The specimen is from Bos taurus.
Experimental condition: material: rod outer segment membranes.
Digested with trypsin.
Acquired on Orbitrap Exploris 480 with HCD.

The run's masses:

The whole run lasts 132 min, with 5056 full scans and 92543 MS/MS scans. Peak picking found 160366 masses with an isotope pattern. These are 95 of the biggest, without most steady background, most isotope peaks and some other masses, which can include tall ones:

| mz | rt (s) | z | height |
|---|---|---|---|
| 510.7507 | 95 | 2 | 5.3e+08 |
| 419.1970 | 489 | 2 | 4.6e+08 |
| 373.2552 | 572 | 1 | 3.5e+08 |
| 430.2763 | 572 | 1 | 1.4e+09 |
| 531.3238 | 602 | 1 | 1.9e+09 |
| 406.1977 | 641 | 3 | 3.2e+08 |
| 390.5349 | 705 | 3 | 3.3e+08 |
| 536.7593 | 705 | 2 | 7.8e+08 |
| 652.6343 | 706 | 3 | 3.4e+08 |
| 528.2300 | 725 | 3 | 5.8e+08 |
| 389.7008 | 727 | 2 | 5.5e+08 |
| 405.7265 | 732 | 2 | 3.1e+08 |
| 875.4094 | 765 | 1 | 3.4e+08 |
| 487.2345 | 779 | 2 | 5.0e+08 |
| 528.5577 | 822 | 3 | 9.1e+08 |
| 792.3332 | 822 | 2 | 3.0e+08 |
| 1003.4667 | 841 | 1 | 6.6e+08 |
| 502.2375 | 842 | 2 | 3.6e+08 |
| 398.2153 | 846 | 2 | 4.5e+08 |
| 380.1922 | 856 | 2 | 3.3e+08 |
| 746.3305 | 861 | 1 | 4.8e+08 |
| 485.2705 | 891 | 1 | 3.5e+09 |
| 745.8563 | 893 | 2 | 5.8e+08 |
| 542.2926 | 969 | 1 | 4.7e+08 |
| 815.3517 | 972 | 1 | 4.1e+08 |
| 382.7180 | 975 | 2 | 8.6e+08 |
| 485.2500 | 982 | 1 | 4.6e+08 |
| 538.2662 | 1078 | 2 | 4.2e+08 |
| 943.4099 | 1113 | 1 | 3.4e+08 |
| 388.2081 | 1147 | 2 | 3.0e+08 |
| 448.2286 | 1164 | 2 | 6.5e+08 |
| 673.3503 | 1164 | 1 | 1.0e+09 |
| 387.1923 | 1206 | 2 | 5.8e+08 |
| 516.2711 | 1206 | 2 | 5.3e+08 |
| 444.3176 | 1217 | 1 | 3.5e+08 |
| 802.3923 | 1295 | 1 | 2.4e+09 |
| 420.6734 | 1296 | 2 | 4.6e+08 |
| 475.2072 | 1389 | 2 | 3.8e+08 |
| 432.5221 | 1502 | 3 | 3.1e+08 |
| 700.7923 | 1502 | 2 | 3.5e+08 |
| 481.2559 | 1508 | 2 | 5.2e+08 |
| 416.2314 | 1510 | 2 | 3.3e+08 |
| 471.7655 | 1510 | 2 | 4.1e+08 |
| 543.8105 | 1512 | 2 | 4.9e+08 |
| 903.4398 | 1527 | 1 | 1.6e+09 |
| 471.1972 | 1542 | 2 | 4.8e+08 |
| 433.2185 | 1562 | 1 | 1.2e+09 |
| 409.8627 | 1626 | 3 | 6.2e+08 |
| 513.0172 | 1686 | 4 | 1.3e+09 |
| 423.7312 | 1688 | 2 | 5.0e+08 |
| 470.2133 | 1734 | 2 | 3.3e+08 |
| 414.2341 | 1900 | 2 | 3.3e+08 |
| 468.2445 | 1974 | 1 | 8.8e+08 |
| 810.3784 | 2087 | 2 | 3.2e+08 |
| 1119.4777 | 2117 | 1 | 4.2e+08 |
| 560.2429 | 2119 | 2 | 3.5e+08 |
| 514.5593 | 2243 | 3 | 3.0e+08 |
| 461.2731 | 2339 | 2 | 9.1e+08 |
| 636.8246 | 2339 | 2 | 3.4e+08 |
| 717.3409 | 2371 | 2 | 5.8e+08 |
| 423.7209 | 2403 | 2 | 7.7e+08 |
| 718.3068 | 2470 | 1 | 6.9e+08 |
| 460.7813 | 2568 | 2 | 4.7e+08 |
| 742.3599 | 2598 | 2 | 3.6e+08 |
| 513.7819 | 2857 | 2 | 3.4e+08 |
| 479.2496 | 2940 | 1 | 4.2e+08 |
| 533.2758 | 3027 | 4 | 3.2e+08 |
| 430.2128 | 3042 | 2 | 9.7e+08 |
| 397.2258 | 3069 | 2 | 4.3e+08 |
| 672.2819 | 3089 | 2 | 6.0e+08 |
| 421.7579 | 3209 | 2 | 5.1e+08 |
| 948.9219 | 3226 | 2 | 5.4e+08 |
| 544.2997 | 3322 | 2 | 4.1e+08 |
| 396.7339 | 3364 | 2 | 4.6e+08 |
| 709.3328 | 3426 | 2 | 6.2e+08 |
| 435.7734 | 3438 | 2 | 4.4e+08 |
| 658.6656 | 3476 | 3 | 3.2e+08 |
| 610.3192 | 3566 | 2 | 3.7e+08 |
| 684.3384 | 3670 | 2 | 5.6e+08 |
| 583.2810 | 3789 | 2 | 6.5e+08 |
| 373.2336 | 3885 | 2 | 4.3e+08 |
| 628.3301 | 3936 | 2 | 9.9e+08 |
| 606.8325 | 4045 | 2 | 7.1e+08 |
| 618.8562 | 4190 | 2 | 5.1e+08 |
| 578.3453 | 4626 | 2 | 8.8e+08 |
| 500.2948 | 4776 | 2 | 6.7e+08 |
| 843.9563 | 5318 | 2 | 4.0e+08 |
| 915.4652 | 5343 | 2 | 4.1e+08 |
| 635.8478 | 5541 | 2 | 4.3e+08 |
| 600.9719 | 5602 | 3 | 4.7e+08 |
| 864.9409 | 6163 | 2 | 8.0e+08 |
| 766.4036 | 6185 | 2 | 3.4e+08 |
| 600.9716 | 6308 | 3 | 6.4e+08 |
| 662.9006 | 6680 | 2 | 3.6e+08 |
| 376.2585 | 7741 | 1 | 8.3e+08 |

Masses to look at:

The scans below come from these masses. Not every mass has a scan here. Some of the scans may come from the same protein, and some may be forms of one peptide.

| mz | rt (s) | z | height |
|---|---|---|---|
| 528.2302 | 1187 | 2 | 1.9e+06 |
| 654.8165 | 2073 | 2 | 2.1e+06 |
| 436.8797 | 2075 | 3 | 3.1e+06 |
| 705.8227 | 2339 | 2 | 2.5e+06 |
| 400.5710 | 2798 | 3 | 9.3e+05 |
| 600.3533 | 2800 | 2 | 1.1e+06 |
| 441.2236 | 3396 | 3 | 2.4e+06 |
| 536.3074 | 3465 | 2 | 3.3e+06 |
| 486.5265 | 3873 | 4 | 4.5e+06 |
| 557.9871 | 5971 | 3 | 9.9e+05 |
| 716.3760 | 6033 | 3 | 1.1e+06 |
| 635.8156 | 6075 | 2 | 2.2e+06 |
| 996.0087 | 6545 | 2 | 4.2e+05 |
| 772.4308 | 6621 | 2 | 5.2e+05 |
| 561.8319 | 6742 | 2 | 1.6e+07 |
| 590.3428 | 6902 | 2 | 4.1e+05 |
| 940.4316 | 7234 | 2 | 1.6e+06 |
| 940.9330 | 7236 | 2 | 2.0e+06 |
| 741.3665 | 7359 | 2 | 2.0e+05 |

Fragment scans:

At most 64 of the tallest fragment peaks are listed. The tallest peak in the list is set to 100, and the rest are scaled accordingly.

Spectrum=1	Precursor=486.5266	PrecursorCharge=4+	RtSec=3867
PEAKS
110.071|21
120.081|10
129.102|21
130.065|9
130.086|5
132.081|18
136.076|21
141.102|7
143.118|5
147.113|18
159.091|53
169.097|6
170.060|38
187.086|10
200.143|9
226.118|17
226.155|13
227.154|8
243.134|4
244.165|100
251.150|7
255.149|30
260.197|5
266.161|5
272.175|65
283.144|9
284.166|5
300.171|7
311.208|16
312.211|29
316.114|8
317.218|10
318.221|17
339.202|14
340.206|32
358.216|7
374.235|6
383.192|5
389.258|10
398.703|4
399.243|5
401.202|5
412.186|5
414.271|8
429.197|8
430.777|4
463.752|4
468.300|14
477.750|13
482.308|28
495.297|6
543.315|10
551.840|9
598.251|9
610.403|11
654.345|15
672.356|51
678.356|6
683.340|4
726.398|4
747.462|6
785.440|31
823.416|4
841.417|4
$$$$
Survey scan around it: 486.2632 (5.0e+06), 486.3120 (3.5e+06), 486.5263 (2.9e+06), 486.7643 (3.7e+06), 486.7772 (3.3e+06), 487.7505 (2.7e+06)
Fragment ions: 482.308 is y4; 610.403 is y5 +K; 747.462 is y6 +H; 374.235 is y6(2+); 430.777 is y7(2+) +L; 495.297 is y8(2+) +E; 551.840 is y9(2+) +L; 678.356 is b6; 841.417 is b7 +Y; 477.750 is b8(2+) +L; 823.416 is b7-H2O; 110.071 is H immonium; 136.076 is Y immonium
What it could be:
- ILHGEQYLELHKPIPR (very strong)
Source protein: Peroxisomal multifunctional enzyme type 2 (HSD17B4, A0AAA9TEQ9)

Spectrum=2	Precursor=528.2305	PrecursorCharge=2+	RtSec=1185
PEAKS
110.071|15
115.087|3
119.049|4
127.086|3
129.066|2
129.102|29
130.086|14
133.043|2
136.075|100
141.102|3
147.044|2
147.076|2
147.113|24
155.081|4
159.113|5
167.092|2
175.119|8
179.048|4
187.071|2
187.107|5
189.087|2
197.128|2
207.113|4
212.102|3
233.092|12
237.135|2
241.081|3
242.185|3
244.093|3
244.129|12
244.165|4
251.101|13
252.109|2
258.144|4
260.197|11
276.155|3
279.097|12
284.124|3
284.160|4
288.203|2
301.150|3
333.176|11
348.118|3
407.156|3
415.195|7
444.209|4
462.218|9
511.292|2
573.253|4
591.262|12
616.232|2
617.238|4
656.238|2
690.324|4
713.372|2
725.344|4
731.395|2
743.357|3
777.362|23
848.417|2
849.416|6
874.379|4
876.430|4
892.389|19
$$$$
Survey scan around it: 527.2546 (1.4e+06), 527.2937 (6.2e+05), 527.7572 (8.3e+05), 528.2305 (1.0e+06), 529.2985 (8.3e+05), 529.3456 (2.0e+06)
Fragment ions: 147.113 is y1 +K; 276.155 is y2 +E; 333.176 is y3 +G; 462.218 is y4 +E; 591.262 is y5 +E; 690.324 is y6 +V; 777.362 is y7 +S; 892.389 is y8 +D; 279.097 is b2 +YD; 129.102 is y1-H2O; 130.086 is y1-NH3; 258.144 is y2-H2O; 444.209 is y4-H2O; 573.253 is y5-H2O; 874.379 is y8-H2O; 348.118 is b3-H2O; 251.101 is a2; 159.113 is int SV-CO; 187.071 is int EG; 187.107 is int SV; 136.075 is Y immonium
What it could be:
- YDSVEEGEK (very strong)
Source protein: Peroxisomal multifunctional enzyme type 2 (HSD17B4, A0AAA9TEQ9)

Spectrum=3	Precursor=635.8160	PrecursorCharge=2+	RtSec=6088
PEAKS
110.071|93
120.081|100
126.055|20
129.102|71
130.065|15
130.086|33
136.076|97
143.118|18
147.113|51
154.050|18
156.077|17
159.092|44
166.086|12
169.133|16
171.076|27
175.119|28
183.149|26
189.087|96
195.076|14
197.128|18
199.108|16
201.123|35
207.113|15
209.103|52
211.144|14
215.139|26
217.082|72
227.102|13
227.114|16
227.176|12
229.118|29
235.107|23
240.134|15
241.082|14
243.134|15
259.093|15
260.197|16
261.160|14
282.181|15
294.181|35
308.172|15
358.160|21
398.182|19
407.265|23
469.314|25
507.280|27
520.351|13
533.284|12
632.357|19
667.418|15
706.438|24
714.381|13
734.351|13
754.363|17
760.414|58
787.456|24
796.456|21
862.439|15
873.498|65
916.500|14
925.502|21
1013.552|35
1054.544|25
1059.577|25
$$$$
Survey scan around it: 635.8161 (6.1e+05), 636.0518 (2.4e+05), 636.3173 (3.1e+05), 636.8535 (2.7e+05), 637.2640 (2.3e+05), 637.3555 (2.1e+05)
Fragment ions: 147.113 is y1 +K; 294.181 is y2 +F; 407.265 is y3 +L; 520.351 is y4 +L; 667.418 is y5 +F; 796.456 is y6 +E; 925.502 is y7 +E; 1054.544 is y8 +E; 217.082 is b2 +SE; 129.102 is y1-H2O; 130.086 is y1-NH3; 189.087 is a2; 120.081 is F immonium
What it could be:
- SEEEEFLLFK (very strong)
Source protein: Short-wave-sensitive opsin 1 (OPN1SW, P51490)

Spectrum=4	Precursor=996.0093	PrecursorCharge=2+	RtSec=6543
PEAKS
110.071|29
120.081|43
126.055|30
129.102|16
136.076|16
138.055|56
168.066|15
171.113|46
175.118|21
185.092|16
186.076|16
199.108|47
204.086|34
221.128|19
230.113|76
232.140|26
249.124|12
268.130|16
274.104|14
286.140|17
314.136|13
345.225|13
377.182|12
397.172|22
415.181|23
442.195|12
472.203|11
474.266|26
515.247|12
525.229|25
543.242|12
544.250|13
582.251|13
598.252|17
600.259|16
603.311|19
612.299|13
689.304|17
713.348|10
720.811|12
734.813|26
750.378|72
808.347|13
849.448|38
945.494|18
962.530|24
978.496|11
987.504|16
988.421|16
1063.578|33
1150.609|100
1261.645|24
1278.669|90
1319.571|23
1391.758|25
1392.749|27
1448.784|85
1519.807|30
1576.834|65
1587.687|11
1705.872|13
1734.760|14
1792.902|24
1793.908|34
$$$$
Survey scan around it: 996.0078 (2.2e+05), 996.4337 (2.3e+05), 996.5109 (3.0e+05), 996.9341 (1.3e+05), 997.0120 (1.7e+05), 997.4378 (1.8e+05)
Fragment ions: 175.118 is y1 +R; 232.140 is y2 +G; 345.225 is y3 +I; 474.266 is y4 +E; 603.311 is y5 +E; 750.378 is y6 +F; 849.448 is y7 +V; 962.530 is y8 +L; 1063.578 is y9 +T; 1150.609 is y10 +S; 1278.669 is y11 +Q; 1391.758 is y12 +L; 1448.784 is y13 +G; 1519.807 is y14 +A; 1576.834 is y15 +G; 1705.872 is y16 +E; 1792.902 is y17 +S; 945.494 is y18(2+) +P; 199.108 is b2 +TP; 286.140 is b3 +S; 415.181 is b4 +E; 472.203 is b5 +G; 543.242 is b6 +A; 600.259 is b7 +G; 713.348 is b8 +L; 1261.645 is y11-NH3; 268.130 is b3-H2O; 397.172 is b4-H2O; 525.229 is b6-H2O; 582.251 is b7-H2O; 171.113 is a2; 515.247 is a6; 987.504 is parent-NH3(2+); 185.092 is int PS; 274.104 is int SEG; 314.136 is int PSE; 442.195 is int PSEGA; 120.081 is F immonium; 1793.908 is y17 13C
What it could be:
- TPSEGAGLQSTLVFEEIGR (very strong)
Source protein: Peroxisomal multifunctional enzyme type 2 (HSD17B4, A0AAA9TEQ9)

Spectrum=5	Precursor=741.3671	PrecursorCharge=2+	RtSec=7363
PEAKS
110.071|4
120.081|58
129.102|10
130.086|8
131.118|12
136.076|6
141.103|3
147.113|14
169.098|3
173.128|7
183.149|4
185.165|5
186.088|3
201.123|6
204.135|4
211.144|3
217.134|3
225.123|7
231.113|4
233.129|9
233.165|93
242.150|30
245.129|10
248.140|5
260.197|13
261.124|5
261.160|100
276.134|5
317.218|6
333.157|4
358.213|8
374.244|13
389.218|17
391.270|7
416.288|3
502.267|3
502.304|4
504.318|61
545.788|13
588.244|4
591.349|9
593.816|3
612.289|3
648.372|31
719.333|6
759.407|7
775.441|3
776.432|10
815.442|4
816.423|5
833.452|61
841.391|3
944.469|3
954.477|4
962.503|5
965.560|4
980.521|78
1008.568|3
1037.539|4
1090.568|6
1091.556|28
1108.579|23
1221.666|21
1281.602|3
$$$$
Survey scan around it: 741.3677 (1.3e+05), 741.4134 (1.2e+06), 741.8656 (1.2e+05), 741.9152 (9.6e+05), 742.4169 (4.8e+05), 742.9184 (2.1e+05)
Fragment ions: 147.113 is y1 +K; 204.135 is y2 +G; 317.218 is y3 +L; 416.288 is y4 +V; 775.441 is y7 +MEV; 1037.539 is y9 +DF; 1281.602 is y11 +DE; 201.123 is b2 +LS; 129.102 is y1-H2O; 130.086 is y1-NH3; 173.128 is a2; 120.081 is F immonium
What it could be:
- LSDEDFMEVVLGK (moderate)
Source protein: Peroxisomal multifunctional enzyme type 2 (HSD17B4, A0AAA9TEQ9), if the peptide is right

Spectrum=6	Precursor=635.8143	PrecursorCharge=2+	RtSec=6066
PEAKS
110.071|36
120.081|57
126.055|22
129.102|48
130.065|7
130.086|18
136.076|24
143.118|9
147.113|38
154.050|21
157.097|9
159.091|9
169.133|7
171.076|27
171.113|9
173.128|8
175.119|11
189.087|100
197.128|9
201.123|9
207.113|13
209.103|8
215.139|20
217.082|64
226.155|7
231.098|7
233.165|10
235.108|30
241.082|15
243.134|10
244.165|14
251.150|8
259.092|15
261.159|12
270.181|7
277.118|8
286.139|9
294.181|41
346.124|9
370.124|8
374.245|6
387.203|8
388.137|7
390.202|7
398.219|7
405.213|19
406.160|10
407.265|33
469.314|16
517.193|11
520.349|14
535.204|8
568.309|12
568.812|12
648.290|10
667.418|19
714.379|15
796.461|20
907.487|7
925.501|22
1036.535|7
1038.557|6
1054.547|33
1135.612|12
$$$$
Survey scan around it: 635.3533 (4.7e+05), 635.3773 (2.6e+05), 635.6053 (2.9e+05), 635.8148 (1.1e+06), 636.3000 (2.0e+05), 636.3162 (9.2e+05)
Same precursor as scan 3 and at about the same time. Recurring here: that scan's y1, y2, y3, y4, y5, y6, y7 and y8.
Fragment ions: 147.113 is y1 +K; 294.181 is y2 +F; 407.265 is y3 +L; 520.349 is y4 +L; 667.418 is y5 +F; 796.461 is y6 +E; 925.501 is y7 +E; 1054.547 is y8 +E; 217.082 is b2 +SE; 346.124 is b3 +E; 129.102 is y1-H2O; 130.086 is y1-NH3; 907.487 is y7-H2O; 1036.535 is y8-H2O; 189.087 is a2; 231.098 is int EE-CO; 233.165 is int FL-CO; 241.082 is int EE-H2O; 259.092 is int EE; 261.159 is int FL; 277.118 is int EF; 370.124 is int EEE-H2O; 374.245 is int FLL; 388.137 is int EEE; 390.202 is int EFL; 406.160 is int EEF; 535.204 is int EEEF; 120.081 is F immonium
What it could be:
- SEEEEFLLFK (very strong)
Source protein: Short-wave-sensitive opsin 1 (OPN1SW, P51490)

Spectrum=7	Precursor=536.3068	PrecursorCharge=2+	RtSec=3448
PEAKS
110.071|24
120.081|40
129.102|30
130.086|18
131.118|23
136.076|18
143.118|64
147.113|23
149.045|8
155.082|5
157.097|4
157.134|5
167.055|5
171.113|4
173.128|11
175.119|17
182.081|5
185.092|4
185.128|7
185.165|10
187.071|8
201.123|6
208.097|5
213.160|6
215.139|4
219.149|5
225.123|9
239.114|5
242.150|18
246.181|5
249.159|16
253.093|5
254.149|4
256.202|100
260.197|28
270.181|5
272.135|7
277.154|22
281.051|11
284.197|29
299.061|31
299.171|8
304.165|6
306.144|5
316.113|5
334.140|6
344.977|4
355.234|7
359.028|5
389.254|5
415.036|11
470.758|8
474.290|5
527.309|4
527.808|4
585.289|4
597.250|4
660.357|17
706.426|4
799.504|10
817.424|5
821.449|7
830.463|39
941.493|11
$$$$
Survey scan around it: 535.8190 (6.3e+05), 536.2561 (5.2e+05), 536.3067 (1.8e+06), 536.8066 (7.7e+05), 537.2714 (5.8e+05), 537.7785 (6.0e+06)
Fragment ions: 147.113 is y1 +K; 246.181 is y2 +V; 474.290 is y4 +EV; 660.357 is y6 +GE; 830.463 is y8 +GI; 242.150 is b2 +LQ; 299.171 is b3 +G; 129.102 is y1-H2O; 130.086 is y1-NH3; 941.493 is y9-NH3; 470.758 is y9-H2O(2+); 225.123 is b2-NH3
What it could be:
- LQGIGEEVVK (very strong)
Source protein: Peroxisomal multifunctional enzyme type 2 (HSD17B4, A0AAA9TEQ9)

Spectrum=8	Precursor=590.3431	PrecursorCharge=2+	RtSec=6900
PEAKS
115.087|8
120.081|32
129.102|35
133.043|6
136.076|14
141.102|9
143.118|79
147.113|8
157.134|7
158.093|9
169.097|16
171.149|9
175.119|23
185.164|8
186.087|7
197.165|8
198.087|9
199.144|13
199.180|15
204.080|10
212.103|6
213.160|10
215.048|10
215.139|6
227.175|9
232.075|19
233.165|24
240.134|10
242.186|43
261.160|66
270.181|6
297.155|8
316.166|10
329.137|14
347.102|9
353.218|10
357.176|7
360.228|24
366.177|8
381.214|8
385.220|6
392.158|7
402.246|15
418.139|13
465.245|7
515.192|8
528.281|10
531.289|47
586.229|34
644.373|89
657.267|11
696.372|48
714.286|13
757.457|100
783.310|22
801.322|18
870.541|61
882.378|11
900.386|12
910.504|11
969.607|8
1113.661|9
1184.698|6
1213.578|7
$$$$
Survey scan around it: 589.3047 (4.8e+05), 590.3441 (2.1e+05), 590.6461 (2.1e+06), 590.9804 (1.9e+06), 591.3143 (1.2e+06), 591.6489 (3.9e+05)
Fragment ions: 147.113 is y1 +K; 381.214 is y3 +FS; 528.281 is y4 +F; 696.372 is y6 +PA; 910.504 is y8 +TI; 270.181 is b2 +[Carbamidomethyl]-LV; 129.102 is y1-H2O; 353.218 is b3-H2O; 143.118 is a1; 242.186 is a2; 316.166 is int PAF; 120.081 is F immonium
What it could be:
- [Carbamidomethyl]-LVTIPAFFSK (moderate)
Source protein: Short-wave-sensitive opsin 1 (OPN1SW, P51490), if the peptide is right

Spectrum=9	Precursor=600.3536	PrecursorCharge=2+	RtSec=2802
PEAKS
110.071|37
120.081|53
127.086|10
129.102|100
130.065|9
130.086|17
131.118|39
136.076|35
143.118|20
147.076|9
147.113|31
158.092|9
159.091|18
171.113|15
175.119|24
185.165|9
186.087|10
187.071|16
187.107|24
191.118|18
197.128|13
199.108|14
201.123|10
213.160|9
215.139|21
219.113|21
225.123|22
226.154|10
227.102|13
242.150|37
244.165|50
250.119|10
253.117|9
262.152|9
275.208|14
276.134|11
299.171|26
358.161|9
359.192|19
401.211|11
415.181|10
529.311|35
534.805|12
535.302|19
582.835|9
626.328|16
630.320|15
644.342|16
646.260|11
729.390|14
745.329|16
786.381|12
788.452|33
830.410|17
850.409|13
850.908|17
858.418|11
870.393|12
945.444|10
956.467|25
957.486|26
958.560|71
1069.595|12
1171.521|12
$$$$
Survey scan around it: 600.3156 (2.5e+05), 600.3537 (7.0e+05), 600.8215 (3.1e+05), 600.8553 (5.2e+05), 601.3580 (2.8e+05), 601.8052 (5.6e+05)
Against scan 7, this peptide measures about 128.09 Da heavier. Shared peaks include that scan's b2, b3 and y1. Shifted by that mass: scan 7's y6 to 788.452 (y7 here), y8 to 958.560 (y9 here).
Fragment ions: 147.113 is y1 +K; 275.208 is y2 +K; 788.452 is y7; 958.560 is y9 +GI; 242.150 is b2 +LQ; 299.171 is b3 +G; 129.102 is y1-H2O; 130.086 is y1-NH3; 1069.595 is y10-NH3; 534.805 is y10-H2O(2+); 535.302 is y10-NH3(2+); 225.123 is b2-NH3; 358.161 is int EEV; 415.181 is int GEEV
What it could be:
- LQGIGEEVVKK (very strong)
Source protein: Peroxisomal multifunctional enzyme type 2 (HSD17B4, A0AAA9TEQ9)

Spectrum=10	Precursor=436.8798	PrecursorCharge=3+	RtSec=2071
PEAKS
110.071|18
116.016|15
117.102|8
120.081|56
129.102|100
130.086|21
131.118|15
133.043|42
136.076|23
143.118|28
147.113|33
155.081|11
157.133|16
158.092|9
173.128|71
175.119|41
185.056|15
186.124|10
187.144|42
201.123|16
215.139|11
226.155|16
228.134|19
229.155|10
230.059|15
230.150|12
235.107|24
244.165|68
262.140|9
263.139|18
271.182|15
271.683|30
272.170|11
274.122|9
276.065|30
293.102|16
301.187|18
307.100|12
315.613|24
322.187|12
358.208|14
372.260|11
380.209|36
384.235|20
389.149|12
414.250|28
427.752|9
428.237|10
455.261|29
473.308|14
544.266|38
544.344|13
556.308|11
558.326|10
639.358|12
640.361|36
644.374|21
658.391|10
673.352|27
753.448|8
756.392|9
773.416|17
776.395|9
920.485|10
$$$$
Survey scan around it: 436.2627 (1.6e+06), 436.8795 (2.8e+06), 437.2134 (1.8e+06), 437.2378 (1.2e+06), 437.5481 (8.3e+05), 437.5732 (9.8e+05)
Fragment ions: 147.113 is y1 +K; 244.165 is y2 +P; 372.260 is y3 +K; 473.308 is y4 +T; 544.344 is y5 +A; 658.391 is y6 +N; 773.416 is y7 +D; 920.485 is y8 +F; 274.122 is b2 +IC[Carbamidomethyl]; 389.149 is b3 +D; 129.102 is y1-H2O; 130.086 is y1-NH3; 226.155 is y2-H2O; 756.392 is y7-NH3; 301.187 is int ATK; 120.081 is F immonium; 133.043 is C(cam) immonium
What it could be:
- IC[Carbamidomethyl]DFDNATKPK (very strong)
Source protein: Peroxisomal multifunctional enzyme type 2 (HSD17B4, A0AAA9TEQ9)

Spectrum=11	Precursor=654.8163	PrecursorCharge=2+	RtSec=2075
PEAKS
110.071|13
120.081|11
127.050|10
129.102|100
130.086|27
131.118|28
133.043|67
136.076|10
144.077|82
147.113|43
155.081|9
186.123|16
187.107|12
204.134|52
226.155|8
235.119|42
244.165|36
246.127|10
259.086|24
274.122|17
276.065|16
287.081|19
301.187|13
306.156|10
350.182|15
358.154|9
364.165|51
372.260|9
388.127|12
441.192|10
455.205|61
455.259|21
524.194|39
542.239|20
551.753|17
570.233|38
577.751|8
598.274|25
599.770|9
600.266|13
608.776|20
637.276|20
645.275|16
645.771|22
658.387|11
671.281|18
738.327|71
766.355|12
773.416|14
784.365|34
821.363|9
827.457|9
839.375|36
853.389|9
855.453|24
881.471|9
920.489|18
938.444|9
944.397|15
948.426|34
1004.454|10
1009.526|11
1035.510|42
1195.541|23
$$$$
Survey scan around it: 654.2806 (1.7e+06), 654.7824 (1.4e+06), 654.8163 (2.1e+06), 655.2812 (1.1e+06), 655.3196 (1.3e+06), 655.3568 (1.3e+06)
The same neutral mass as scan 10, at another charge and at about the same time. Recurring here: that scan's b2, y1, y2, y3, y6, y7 and y8.
Fragment ions: 147.113 is y1 +K; 244.165 is y2 +P; 372.260 is y3 +K; 658.387 is y6 +NAT; 773.416 is y7 +D; 920.489 is y8 +F; 1035.510 is y9 +D; 1195.541 is y10 +C[Carbamidomethyl]; 598.274 is y10(2+); 274.122 is b2 +IC[Carbamidomethyl]; 129.102 is y1-H2O; 130.086 is y1-NH3; 226.155 is y2-H2O; 246.127 is a2; 120.081 is F immonium; 133.043 is C(cam) immonium
What it could be:
- IC[Carbamidomethyl]DFDNATKPK (very strong)
Source protein: Peroxisomal multifunctional enzyme type 2 (HSD17B4, A0AAA9TEQ9)

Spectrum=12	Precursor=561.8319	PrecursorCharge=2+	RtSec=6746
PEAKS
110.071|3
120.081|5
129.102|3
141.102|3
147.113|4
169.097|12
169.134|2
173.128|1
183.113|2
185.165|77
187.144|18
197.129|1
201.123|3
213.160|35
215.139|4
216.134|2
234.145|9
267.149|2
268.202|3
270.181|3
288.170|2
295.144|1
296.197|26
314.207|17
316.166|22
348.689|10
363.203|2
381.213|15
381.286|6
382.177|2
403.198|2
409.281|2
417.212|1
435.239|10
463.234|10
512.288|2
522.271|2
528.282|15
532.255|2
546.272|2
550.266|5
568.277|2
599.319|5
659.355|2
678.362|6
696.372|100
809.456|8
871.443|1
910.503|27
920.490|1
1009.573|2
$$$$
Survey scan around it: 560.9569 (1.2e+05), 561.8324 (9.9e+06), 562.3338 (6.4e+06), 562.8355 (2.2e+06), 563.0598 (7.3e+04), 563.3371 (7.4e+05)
Fragment ions: 147.113 is y1 +K; 234.145 is y2 +S; 381.213 is y3 +F; 528.282 is y4 +F; 599.319 is y5 +A; 696.372 is y6 +P; 348.689 is y6(2+); 809.456 is y7 +I; 910.503 is y8 +T; 1009.573 is y9 +V; 213.160 is b2 +LV; 314.207 is b3 +T; 129.102 is y1-H2O; 216.134 is y2-H2O; 363.203 is y3-H2O; 678.362 is y6-H2O; 296.197 is b3-H2O; 409.281 is b4-H2O; 185.165 is a2; 141.102 is int PA-CO; 169.097 is int PA; 173.128 is int VT-CO; 183.113 is int VT-H2O; 187.144 is int TI-CO; 197.129 is int TI-H2O; 201.123 is int VT; 215.139 is int TI; 267.149 is int FF-CO; 295.144 is int FF; 316.166 is int PAF; 382.177 is int FFS; 463.234 is int PAFF; 550.266 is int PAFFS; 120.081 is F immonium
What it could be:
- LVTIPAFFSK (very strong)
Source protein: Short-wave-sensitive opsin 1 (OPN1SW, P51490)

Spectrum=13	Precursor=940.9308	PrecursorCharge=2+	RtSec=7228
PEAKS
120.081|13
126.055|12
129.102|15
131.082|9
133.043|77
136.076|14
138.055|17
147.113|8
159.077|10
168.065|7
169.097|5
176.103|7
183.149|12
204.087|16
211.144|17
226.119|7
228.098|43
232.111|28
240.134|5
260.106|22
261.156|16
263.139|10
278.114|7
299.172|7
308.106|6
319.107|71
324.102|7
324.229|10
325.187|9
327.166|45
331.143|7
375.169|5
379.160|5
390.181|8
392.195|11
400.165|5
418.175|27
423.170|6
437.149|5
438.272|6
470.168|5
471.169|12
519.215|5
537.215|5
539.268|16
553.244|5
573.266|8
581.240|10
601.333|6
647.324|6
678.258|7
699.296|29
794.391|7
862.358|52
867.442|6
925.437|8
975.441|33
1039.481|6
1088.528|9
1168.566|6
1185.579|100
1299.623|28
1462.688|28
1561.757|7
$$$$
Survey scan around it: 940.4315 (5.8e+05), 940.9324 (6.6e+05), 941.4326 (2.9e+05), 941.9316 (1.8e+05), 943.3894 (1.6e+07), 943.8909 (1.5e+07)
Fragment ions: 147.113 is y1 +K; 261.156 is y2 +N; 392.195 is y3 +M; 539.268 is y4 +F; 699.296 is y5 +C[Carbamidomethyl]; 862.358 is y6 +Y; 975.441 is y7 +I; 1088.528 is y8 +I; 1185.579 is y9 +P; 1299.623 is y10 +N; 1462.688 is y11 +Y; 1561.757 is y12 +V; 159.077 is b2 +SA; 319.107 is b3 +C[Carbamidomethyl]; 418.175 is b4 +V; 581.240 is b5 +Y; 129.102 is y1-H2O; 375.169 is y3-NH3; 400.165 is b4-H2O; 678.258 is b6-NH3; 131.082 is a2; 390.181 is a4; 553.244 is a5; 183.149 is int PI-CO; 211.144 is int PI; 232.111 is int C[Carbamidomethyl]V-CO; 260.106 is int C[Carbamidomethyl]V; 263.139 is int VY; 278.114 is int YN; 308.106 is int C[Carbamidomethyl]F; 324.102 is int YC[Carbamidomethyl]; 324.229 is int PII; 325.187 is int NPI; 331.143 is int AC[Carbamidomethyl]V; 423.170 is int C[Carbamidomethyl]VY; 438.272 is int NPII; 471.169 is int YC[Carbamidomethyl]F; 537.215 is int C[Carbamidomethyl]VYN; 647.324 is int PIIYC[Carbamidomethyl]; 794.391 is int PIIYC[Carbamidomethyl]F; 120.081 is F immonium; 133.043 is C(cam) immonium; 136.076 is Y immonium
What it could be:
- SAC[Carbamidomethyl]VYNPIIYC[Carbamidomethyl]FMNK at M+1 (very strong)
Source protein: Short-wave-sensitive opsin 1 (OPN1SW, P51490)

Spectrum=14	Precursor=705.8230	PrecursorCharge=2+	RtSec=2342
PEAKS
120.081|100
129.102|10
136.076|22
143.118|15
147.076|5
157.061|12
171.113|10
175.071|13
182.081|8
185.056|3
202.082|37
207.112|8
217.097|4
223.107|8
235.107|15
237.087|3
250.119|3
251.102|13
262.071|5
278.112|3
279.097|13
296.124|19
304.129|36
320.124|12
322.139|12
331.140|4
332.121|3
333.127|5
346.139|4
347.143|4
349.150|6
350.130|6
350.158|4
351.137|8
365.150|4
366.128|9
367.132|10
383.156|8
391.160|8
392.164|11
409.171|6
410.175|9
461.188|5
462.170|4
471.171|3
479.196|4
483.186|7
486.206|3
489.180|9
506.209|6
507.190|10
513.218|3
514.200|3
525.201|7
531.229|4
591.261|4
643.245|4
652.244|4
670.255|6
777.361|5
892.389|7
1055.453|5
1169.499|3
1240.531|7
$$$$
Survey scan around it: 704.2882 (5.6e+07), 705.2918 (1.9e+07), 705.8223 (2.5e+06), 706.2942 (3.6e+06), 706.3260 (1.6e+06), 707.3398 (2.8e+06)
Against scan 2, this peptide measures about 355.18 Da heavier. Shared peaks include scan 2's y5, y7 and y8.
Fragment ions: 591.261 is y5; 777.361 is y7 +SV; 892.389 is y8 +D; 1055.453 is y9 +Y; 1169.499 is y10 +N; 1240.531 is y11 +A; 171.113 is b2 +AV; 129.102 is y1-H2O; 143.118 is a2; 136.076 is Y immonium
What it could be:
- AVANYDSVEEGEK (strong)
Source protein: Peroxisomal multifunctional enzyme type 2 (HSD17B4, A0AAA9TEQ9)

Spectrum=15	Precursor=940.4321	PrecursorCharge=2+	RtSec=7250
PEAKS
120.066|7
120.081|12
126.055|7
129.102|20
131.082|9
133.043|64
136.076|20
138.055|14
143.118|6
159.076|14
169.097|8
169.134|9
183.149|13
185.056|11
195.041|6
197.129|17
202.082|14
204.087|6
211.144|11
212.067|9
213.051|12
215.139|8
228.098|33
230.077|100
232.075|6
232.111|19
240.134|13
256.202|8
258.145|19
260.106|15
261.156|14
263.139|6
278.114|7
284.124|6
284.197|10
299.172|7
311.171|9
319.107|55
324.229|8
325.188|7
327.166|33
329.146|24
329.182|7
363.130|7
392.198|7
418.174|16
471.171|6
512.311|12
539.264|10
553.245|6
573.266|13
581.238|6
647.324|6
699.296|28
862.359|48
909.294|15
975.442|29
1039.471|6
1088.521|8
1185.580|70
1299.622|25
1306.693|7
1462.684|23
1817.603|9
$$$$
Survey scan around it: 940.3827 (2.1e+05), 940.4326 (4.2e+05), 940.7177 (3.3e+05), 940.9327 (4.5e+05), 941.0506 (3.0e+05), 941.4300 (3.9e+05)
Fragment ions: 261.156 is y2 +NK; 392.198 is y3 +M; 539.264 is y4 +F; 699.296 is y5 +C[Carbamidomethyl]; 862.359 is y6 +Y; 975.442 is y7 +I; 1088.521 is y8 +I; 1185.580 is y9 +P; 1299.622 is y10 +N; 1462.684 is y11 +Y; 159.076 is b2 +SA; 319.107 is b3 +C[Carbamidomethyl]; 418.174 is b4 +V; 581.238 is b5 +Y; 129.102 is y1-H2O; 131.082 is a2; 553.245 is a5; 324.229 is int PII; 325.188 is int NPI; 471.171 is int YC[Carbamidomethyl]F; 647.324 is int PIIYC[Carbamidomethyl]; 120.081 is F immonium; 133.043 is C(cam) immonium; 136.076 is Y immonium
What it could be:
- SAC[Carbamidomethyl]VYNPIIYC[Carbamidomethyl]FMNK (very strong)
Source protein: Short-wave-sensitive opsin 1 (OPN1SW, P51490)

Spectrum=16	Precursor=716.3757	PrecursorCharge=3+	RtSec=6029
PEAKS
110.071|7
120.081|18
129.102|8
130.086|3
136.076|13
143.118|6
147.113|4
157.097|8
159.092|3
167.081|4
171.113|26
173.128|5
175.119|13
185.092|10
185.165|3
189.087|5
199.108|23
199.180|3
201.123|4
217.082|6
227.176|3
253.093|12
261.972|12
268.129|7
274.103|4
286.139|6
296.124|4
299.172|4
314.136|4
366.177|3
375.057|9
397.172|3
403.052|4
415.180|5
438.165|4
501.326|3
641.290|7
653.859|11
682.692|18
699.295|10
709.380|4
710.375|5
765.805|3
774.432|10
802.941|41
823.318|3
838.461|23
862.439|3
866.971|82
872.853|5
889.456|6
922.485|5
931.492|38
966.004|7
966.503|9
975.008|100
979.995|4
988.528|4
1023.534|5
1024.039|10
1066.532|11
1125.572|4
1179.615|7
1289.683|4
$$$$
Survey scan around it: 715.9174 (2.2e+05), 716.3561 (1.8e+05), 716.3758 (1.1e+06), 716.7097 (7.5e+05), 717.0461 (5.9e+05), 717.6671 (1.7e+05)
Against scan 4, the neutral mass is about 156.10 Da heavier. Recurring here: that scan's b2, b3, b4 and y1. Shifted by that mass, divided by the ion's charge: that scan's y3 to 501.326 (y4 here), y18(2+) to 1023.534 (y19(2+) here).
Fragment ions: 175.119 is y1 +R; 501.326 is y4 +IGR; 653.859 is y11(2+); 774.432 is y13(2+) +LQ; 802.941 is y14(2+) +G; 838.461 is y15(2+) +A; 866.971 is y16(2+) +G; 931.492 is y17(2+) +E; 975.008 is y18(2+) +S; 1023.534 is y19(2+) +P; 682.692 is y19(3+); 199.108 is b2 +TP; 286.139 is b3 +S; 415.180 is b4 +E; 889.456 is y7-NH3; 988.528 is y8-NH3; 1289.683 is y11-NH3; 709.380 is y12-NH3(2+); 922.485 is y17-H2O(2+); 966.004 is y18-H2O(2+); 966.503 is y18-NH3(2+); 268.129 is b3-H2O; 397.172 is b4-H2O; 171.113 is a2; 710.375 is parent-H2O(3+); 157.097 is int PS-CO; 167.081 is int PS-H2O; 185.092 is int PS; 189.087 is int ST; 217.082 is int SE; 274.103 is int SEG; 296.124 is int PSE-H2O; 299.172 is int GLQ; 314.136 is int PSE; 120.081 is F immonium; 1024.039 is y19(2+) 13C
What it could be:
- TPSEGAGLQSTLVFEEIGRR (very strong)
Source protein: Peroxisomal multifunctional enzyme type 2 (HSD17B4, A0AAA9TEQ9)

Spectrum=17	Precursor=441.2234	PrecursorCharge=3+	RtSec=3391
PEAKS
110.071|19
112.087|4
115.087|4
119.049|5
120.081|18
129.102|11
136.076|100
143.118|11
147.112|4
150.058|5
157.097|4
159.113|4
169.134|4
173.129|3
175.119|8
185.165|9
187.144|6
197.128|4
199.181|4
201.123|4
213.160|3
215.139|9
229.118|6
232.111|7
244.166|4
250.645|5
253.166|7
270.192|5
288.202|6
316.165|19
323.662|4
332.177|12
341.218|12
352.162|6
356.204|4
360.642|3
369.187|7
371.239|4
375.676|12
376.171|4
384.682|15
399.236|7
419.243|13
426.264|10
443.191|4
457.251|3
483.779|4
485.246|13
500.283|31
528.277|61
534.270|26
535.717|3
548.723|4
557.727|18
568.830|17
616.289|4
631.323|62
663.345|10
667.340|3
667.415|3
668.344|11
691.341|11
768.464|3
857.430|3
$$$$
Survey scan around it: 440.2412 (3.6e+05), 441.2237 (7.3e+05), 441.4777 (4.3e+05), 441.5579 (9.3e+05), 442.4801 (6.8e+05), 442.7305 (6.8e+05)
Fragment ions: none made
What it could be: no reliable match

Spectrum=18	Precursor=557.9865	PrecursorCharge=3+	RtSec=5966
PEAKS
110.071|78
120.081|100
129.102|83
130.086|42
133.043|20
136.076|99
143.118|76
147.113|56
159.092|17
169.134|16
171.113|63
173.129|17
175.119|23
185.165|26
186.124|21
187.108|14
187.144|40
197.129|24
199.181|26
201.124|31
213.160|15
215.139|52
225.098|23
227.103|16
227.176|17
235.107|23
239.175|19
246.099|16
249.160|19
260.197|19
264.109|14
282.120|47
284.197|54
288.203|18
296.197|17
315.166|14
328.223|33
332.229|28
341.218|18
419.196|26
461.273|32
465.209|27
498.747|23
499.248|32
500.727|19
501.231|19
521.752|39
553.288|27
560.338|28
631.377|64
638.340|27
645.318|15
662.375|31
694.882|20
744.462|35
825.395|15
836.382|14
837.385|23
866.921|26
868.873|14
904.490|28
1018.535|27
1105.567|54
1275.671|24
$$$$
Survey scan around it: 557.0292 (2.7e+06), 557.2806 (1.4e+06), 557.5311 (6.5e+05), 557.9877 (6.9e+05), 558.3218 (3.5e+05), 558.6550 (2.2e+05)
Fragment ions: 147.113 is y1 +K; 332.229 is y3 +GK; 461.273 is y4 +E; 560.338 is y5 +V; 631.377 is y6 +A; 744.462 is y7 +L; 904.490 is y8 +C[Carbamidomethyl]; 1018.535 is y9 +N; 1105.567 is y10 +S; 553.288 is y10(2+); 1275.671 is y12 +GL; 638.340 is y12(2+); 694.882 is y13(2+) +L; 171.113 is b2 +LG; 284.197 is b3 +L; 129.102 is y1-H2O; 130.086 is y1-NH3; 143.118 is a2; 315.166 is int LSN; 341.218 is int GLLG; 133.043 is C(cam) immonium
What it could be:
- LGLLGLSNC[Carbamidomethyl]LAVEGKK (very strong)
Source protein: Peroxisomal multifunctional enzyme type 2 (HSD17B4, A0AAA9TEQ9)

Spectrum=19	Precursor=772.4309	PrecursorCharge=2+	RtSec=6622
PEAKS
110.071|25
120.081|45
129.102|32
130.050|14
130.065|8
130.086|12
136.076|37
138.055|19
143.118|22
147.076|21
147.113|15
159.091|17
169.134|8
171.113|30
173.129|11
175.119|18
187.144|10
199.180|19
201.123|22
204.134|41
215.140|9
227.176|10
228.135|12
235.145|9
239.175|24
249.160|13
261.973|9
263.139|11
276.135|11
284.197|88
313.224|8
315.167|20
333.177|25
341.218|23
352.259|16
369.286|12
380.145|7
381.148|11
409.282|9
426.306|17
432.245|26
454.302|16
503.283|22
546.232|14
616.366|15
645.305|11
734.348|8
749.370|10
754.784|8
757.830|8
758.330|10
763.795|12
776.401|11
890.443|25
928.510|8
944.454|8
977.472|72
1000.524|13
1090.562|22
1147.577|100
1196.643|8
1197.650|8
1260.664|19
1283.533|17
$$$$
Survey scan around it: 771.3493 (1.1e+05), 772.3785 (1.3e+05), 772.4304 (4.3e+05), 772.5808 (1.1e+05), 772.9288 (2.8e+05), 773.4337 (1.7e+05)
Relative to scan 18, this peptide measures about 128.09 Da lighter. The peaks in common include scan 18's b2, b3 and y1. Moved by the same mass: that scan's y3 to 204.134 (y2 here), y4 to 333.177 (y3 here), y5 to 432.245 (y4 here), y6 to 503.283 (y5 here), y7 to 616.366 (y6 here).
Fragment ions: 147.113 is y1 +K; 204.134 is y2 +G; 333.177 is y3 +E; 432.245 is y4 +V; 503.283 is y5 +A; 616.366 is y6 +L; 776.401 is y7 +C[Carbamidomethyl]; 890.443 is y8 +N; 977.472 is y9 +S; 1090.562 is y10 +L; 1147.577 is y11 +G; 1260.664 is y12 +L; 171.113 is b2 +LG; 284.197 is b3 +L; 454.302 is b5 +LG; 129.102 is y1-H2O; 130.086 is y1-NH3; 315.167 is y3-H2O; 143.118 is a2; 426.306 is a5; 173.129 is int LS-CO; 199.180 is int LL-CO; 201.123 is int LS; 227.176 is int LL; 341.218 is int GLLG
What it could be:
- LGLLGLSNC[Carbamidomethyl]LAVEGK (very strong)
Source protein: Peroxisomal multifunctional enzyme type 2 (HSD17B4, A0AAA9TEQ9)

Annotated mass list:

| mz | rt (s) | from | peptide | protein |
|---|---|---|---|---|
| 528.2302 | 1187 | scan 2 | YDSVEEGEK | HSD17B4 |
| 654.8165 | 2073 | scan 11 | IC[Carbamidomethyl]DFDNATKPK | HSD17B4 |
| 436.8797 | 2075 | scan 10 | IC[Carbamidomethyl]DFDNATKPK | HSD17B4 |
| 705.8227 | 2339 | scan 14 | AVANYDSVEEGEK | HSD17B4 |
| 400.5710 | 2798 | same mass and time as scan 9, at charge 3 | LQGIGEEVVKK | HSD17B4 |
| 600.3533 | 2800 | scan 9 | LQGIGEEVVKK | HSD17B4 |
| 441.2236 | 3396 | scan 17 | no label | - |
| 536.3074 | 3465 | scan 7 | LQGIGEEVVK | HSD17B4 |
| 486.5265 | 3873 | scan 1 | ILHGEQYLELHKPIPR | HSD17B4 |
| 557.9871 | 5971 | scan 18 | LGLLGLSNC[Carbamidomethyl]LAVEGKK | HSD17B4 |
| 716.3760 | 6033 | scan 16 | TPSEGAGLQSTLVFEEIGRR | HSD17B4 |
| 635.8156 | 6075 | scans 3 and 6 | SEEEEFLLFK | OPN1SW |
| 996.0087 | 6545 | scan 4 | TPSEGAGLQSTLVFEEIGR | HSD17B4 |
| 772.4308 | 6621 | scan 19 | LGLLGLSNC[Carbamidomethyl]LAVEGK | HSD17B4 |
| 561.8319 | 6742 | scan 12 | LVTIPAFFSK | OPN1SW |
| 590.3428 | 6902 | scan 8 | [Carbamidomethyl]-LVTIPAFFSK (uncertain) | OPN1SW, if the peptide is right |
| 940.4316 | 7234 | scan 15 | SAC[Carbamidomethyl]VYNPIIYC[Carbamidomethyl]FMNK | OPN1SW |
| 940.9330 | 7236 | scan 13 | SAC[Carbamidomethyl]VYNPIIYC[Carbamidomethyl]FMNK at M+1 | OPN1SW |
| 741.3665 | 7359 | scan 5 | LSDEDFMEVVLGK (uncertain) | HSD17B4, if the peptide is right |

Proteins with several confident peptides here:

- Scans 1, 2, 4, 7, 9, 10, 11, 14, 16, 18 and 19: 10 peptides of Peroxisomal multifunctional enzyme type 2 (HSD17B4, A0AAA9TEQ9). These scans cover residues 69-81, 169-184, 276-286, 404-419 and 615-645 of its 779 residues. Scan 5 may belong here too.
- Scans 3, 6, 12, 13 and 15: 3 peptides of Short-wave-sensitive opsin 1 (OPN1SW, P51490). These scans cover residues 5-14 and 285-309 of its 349 residues. Scan 8 may belong here too.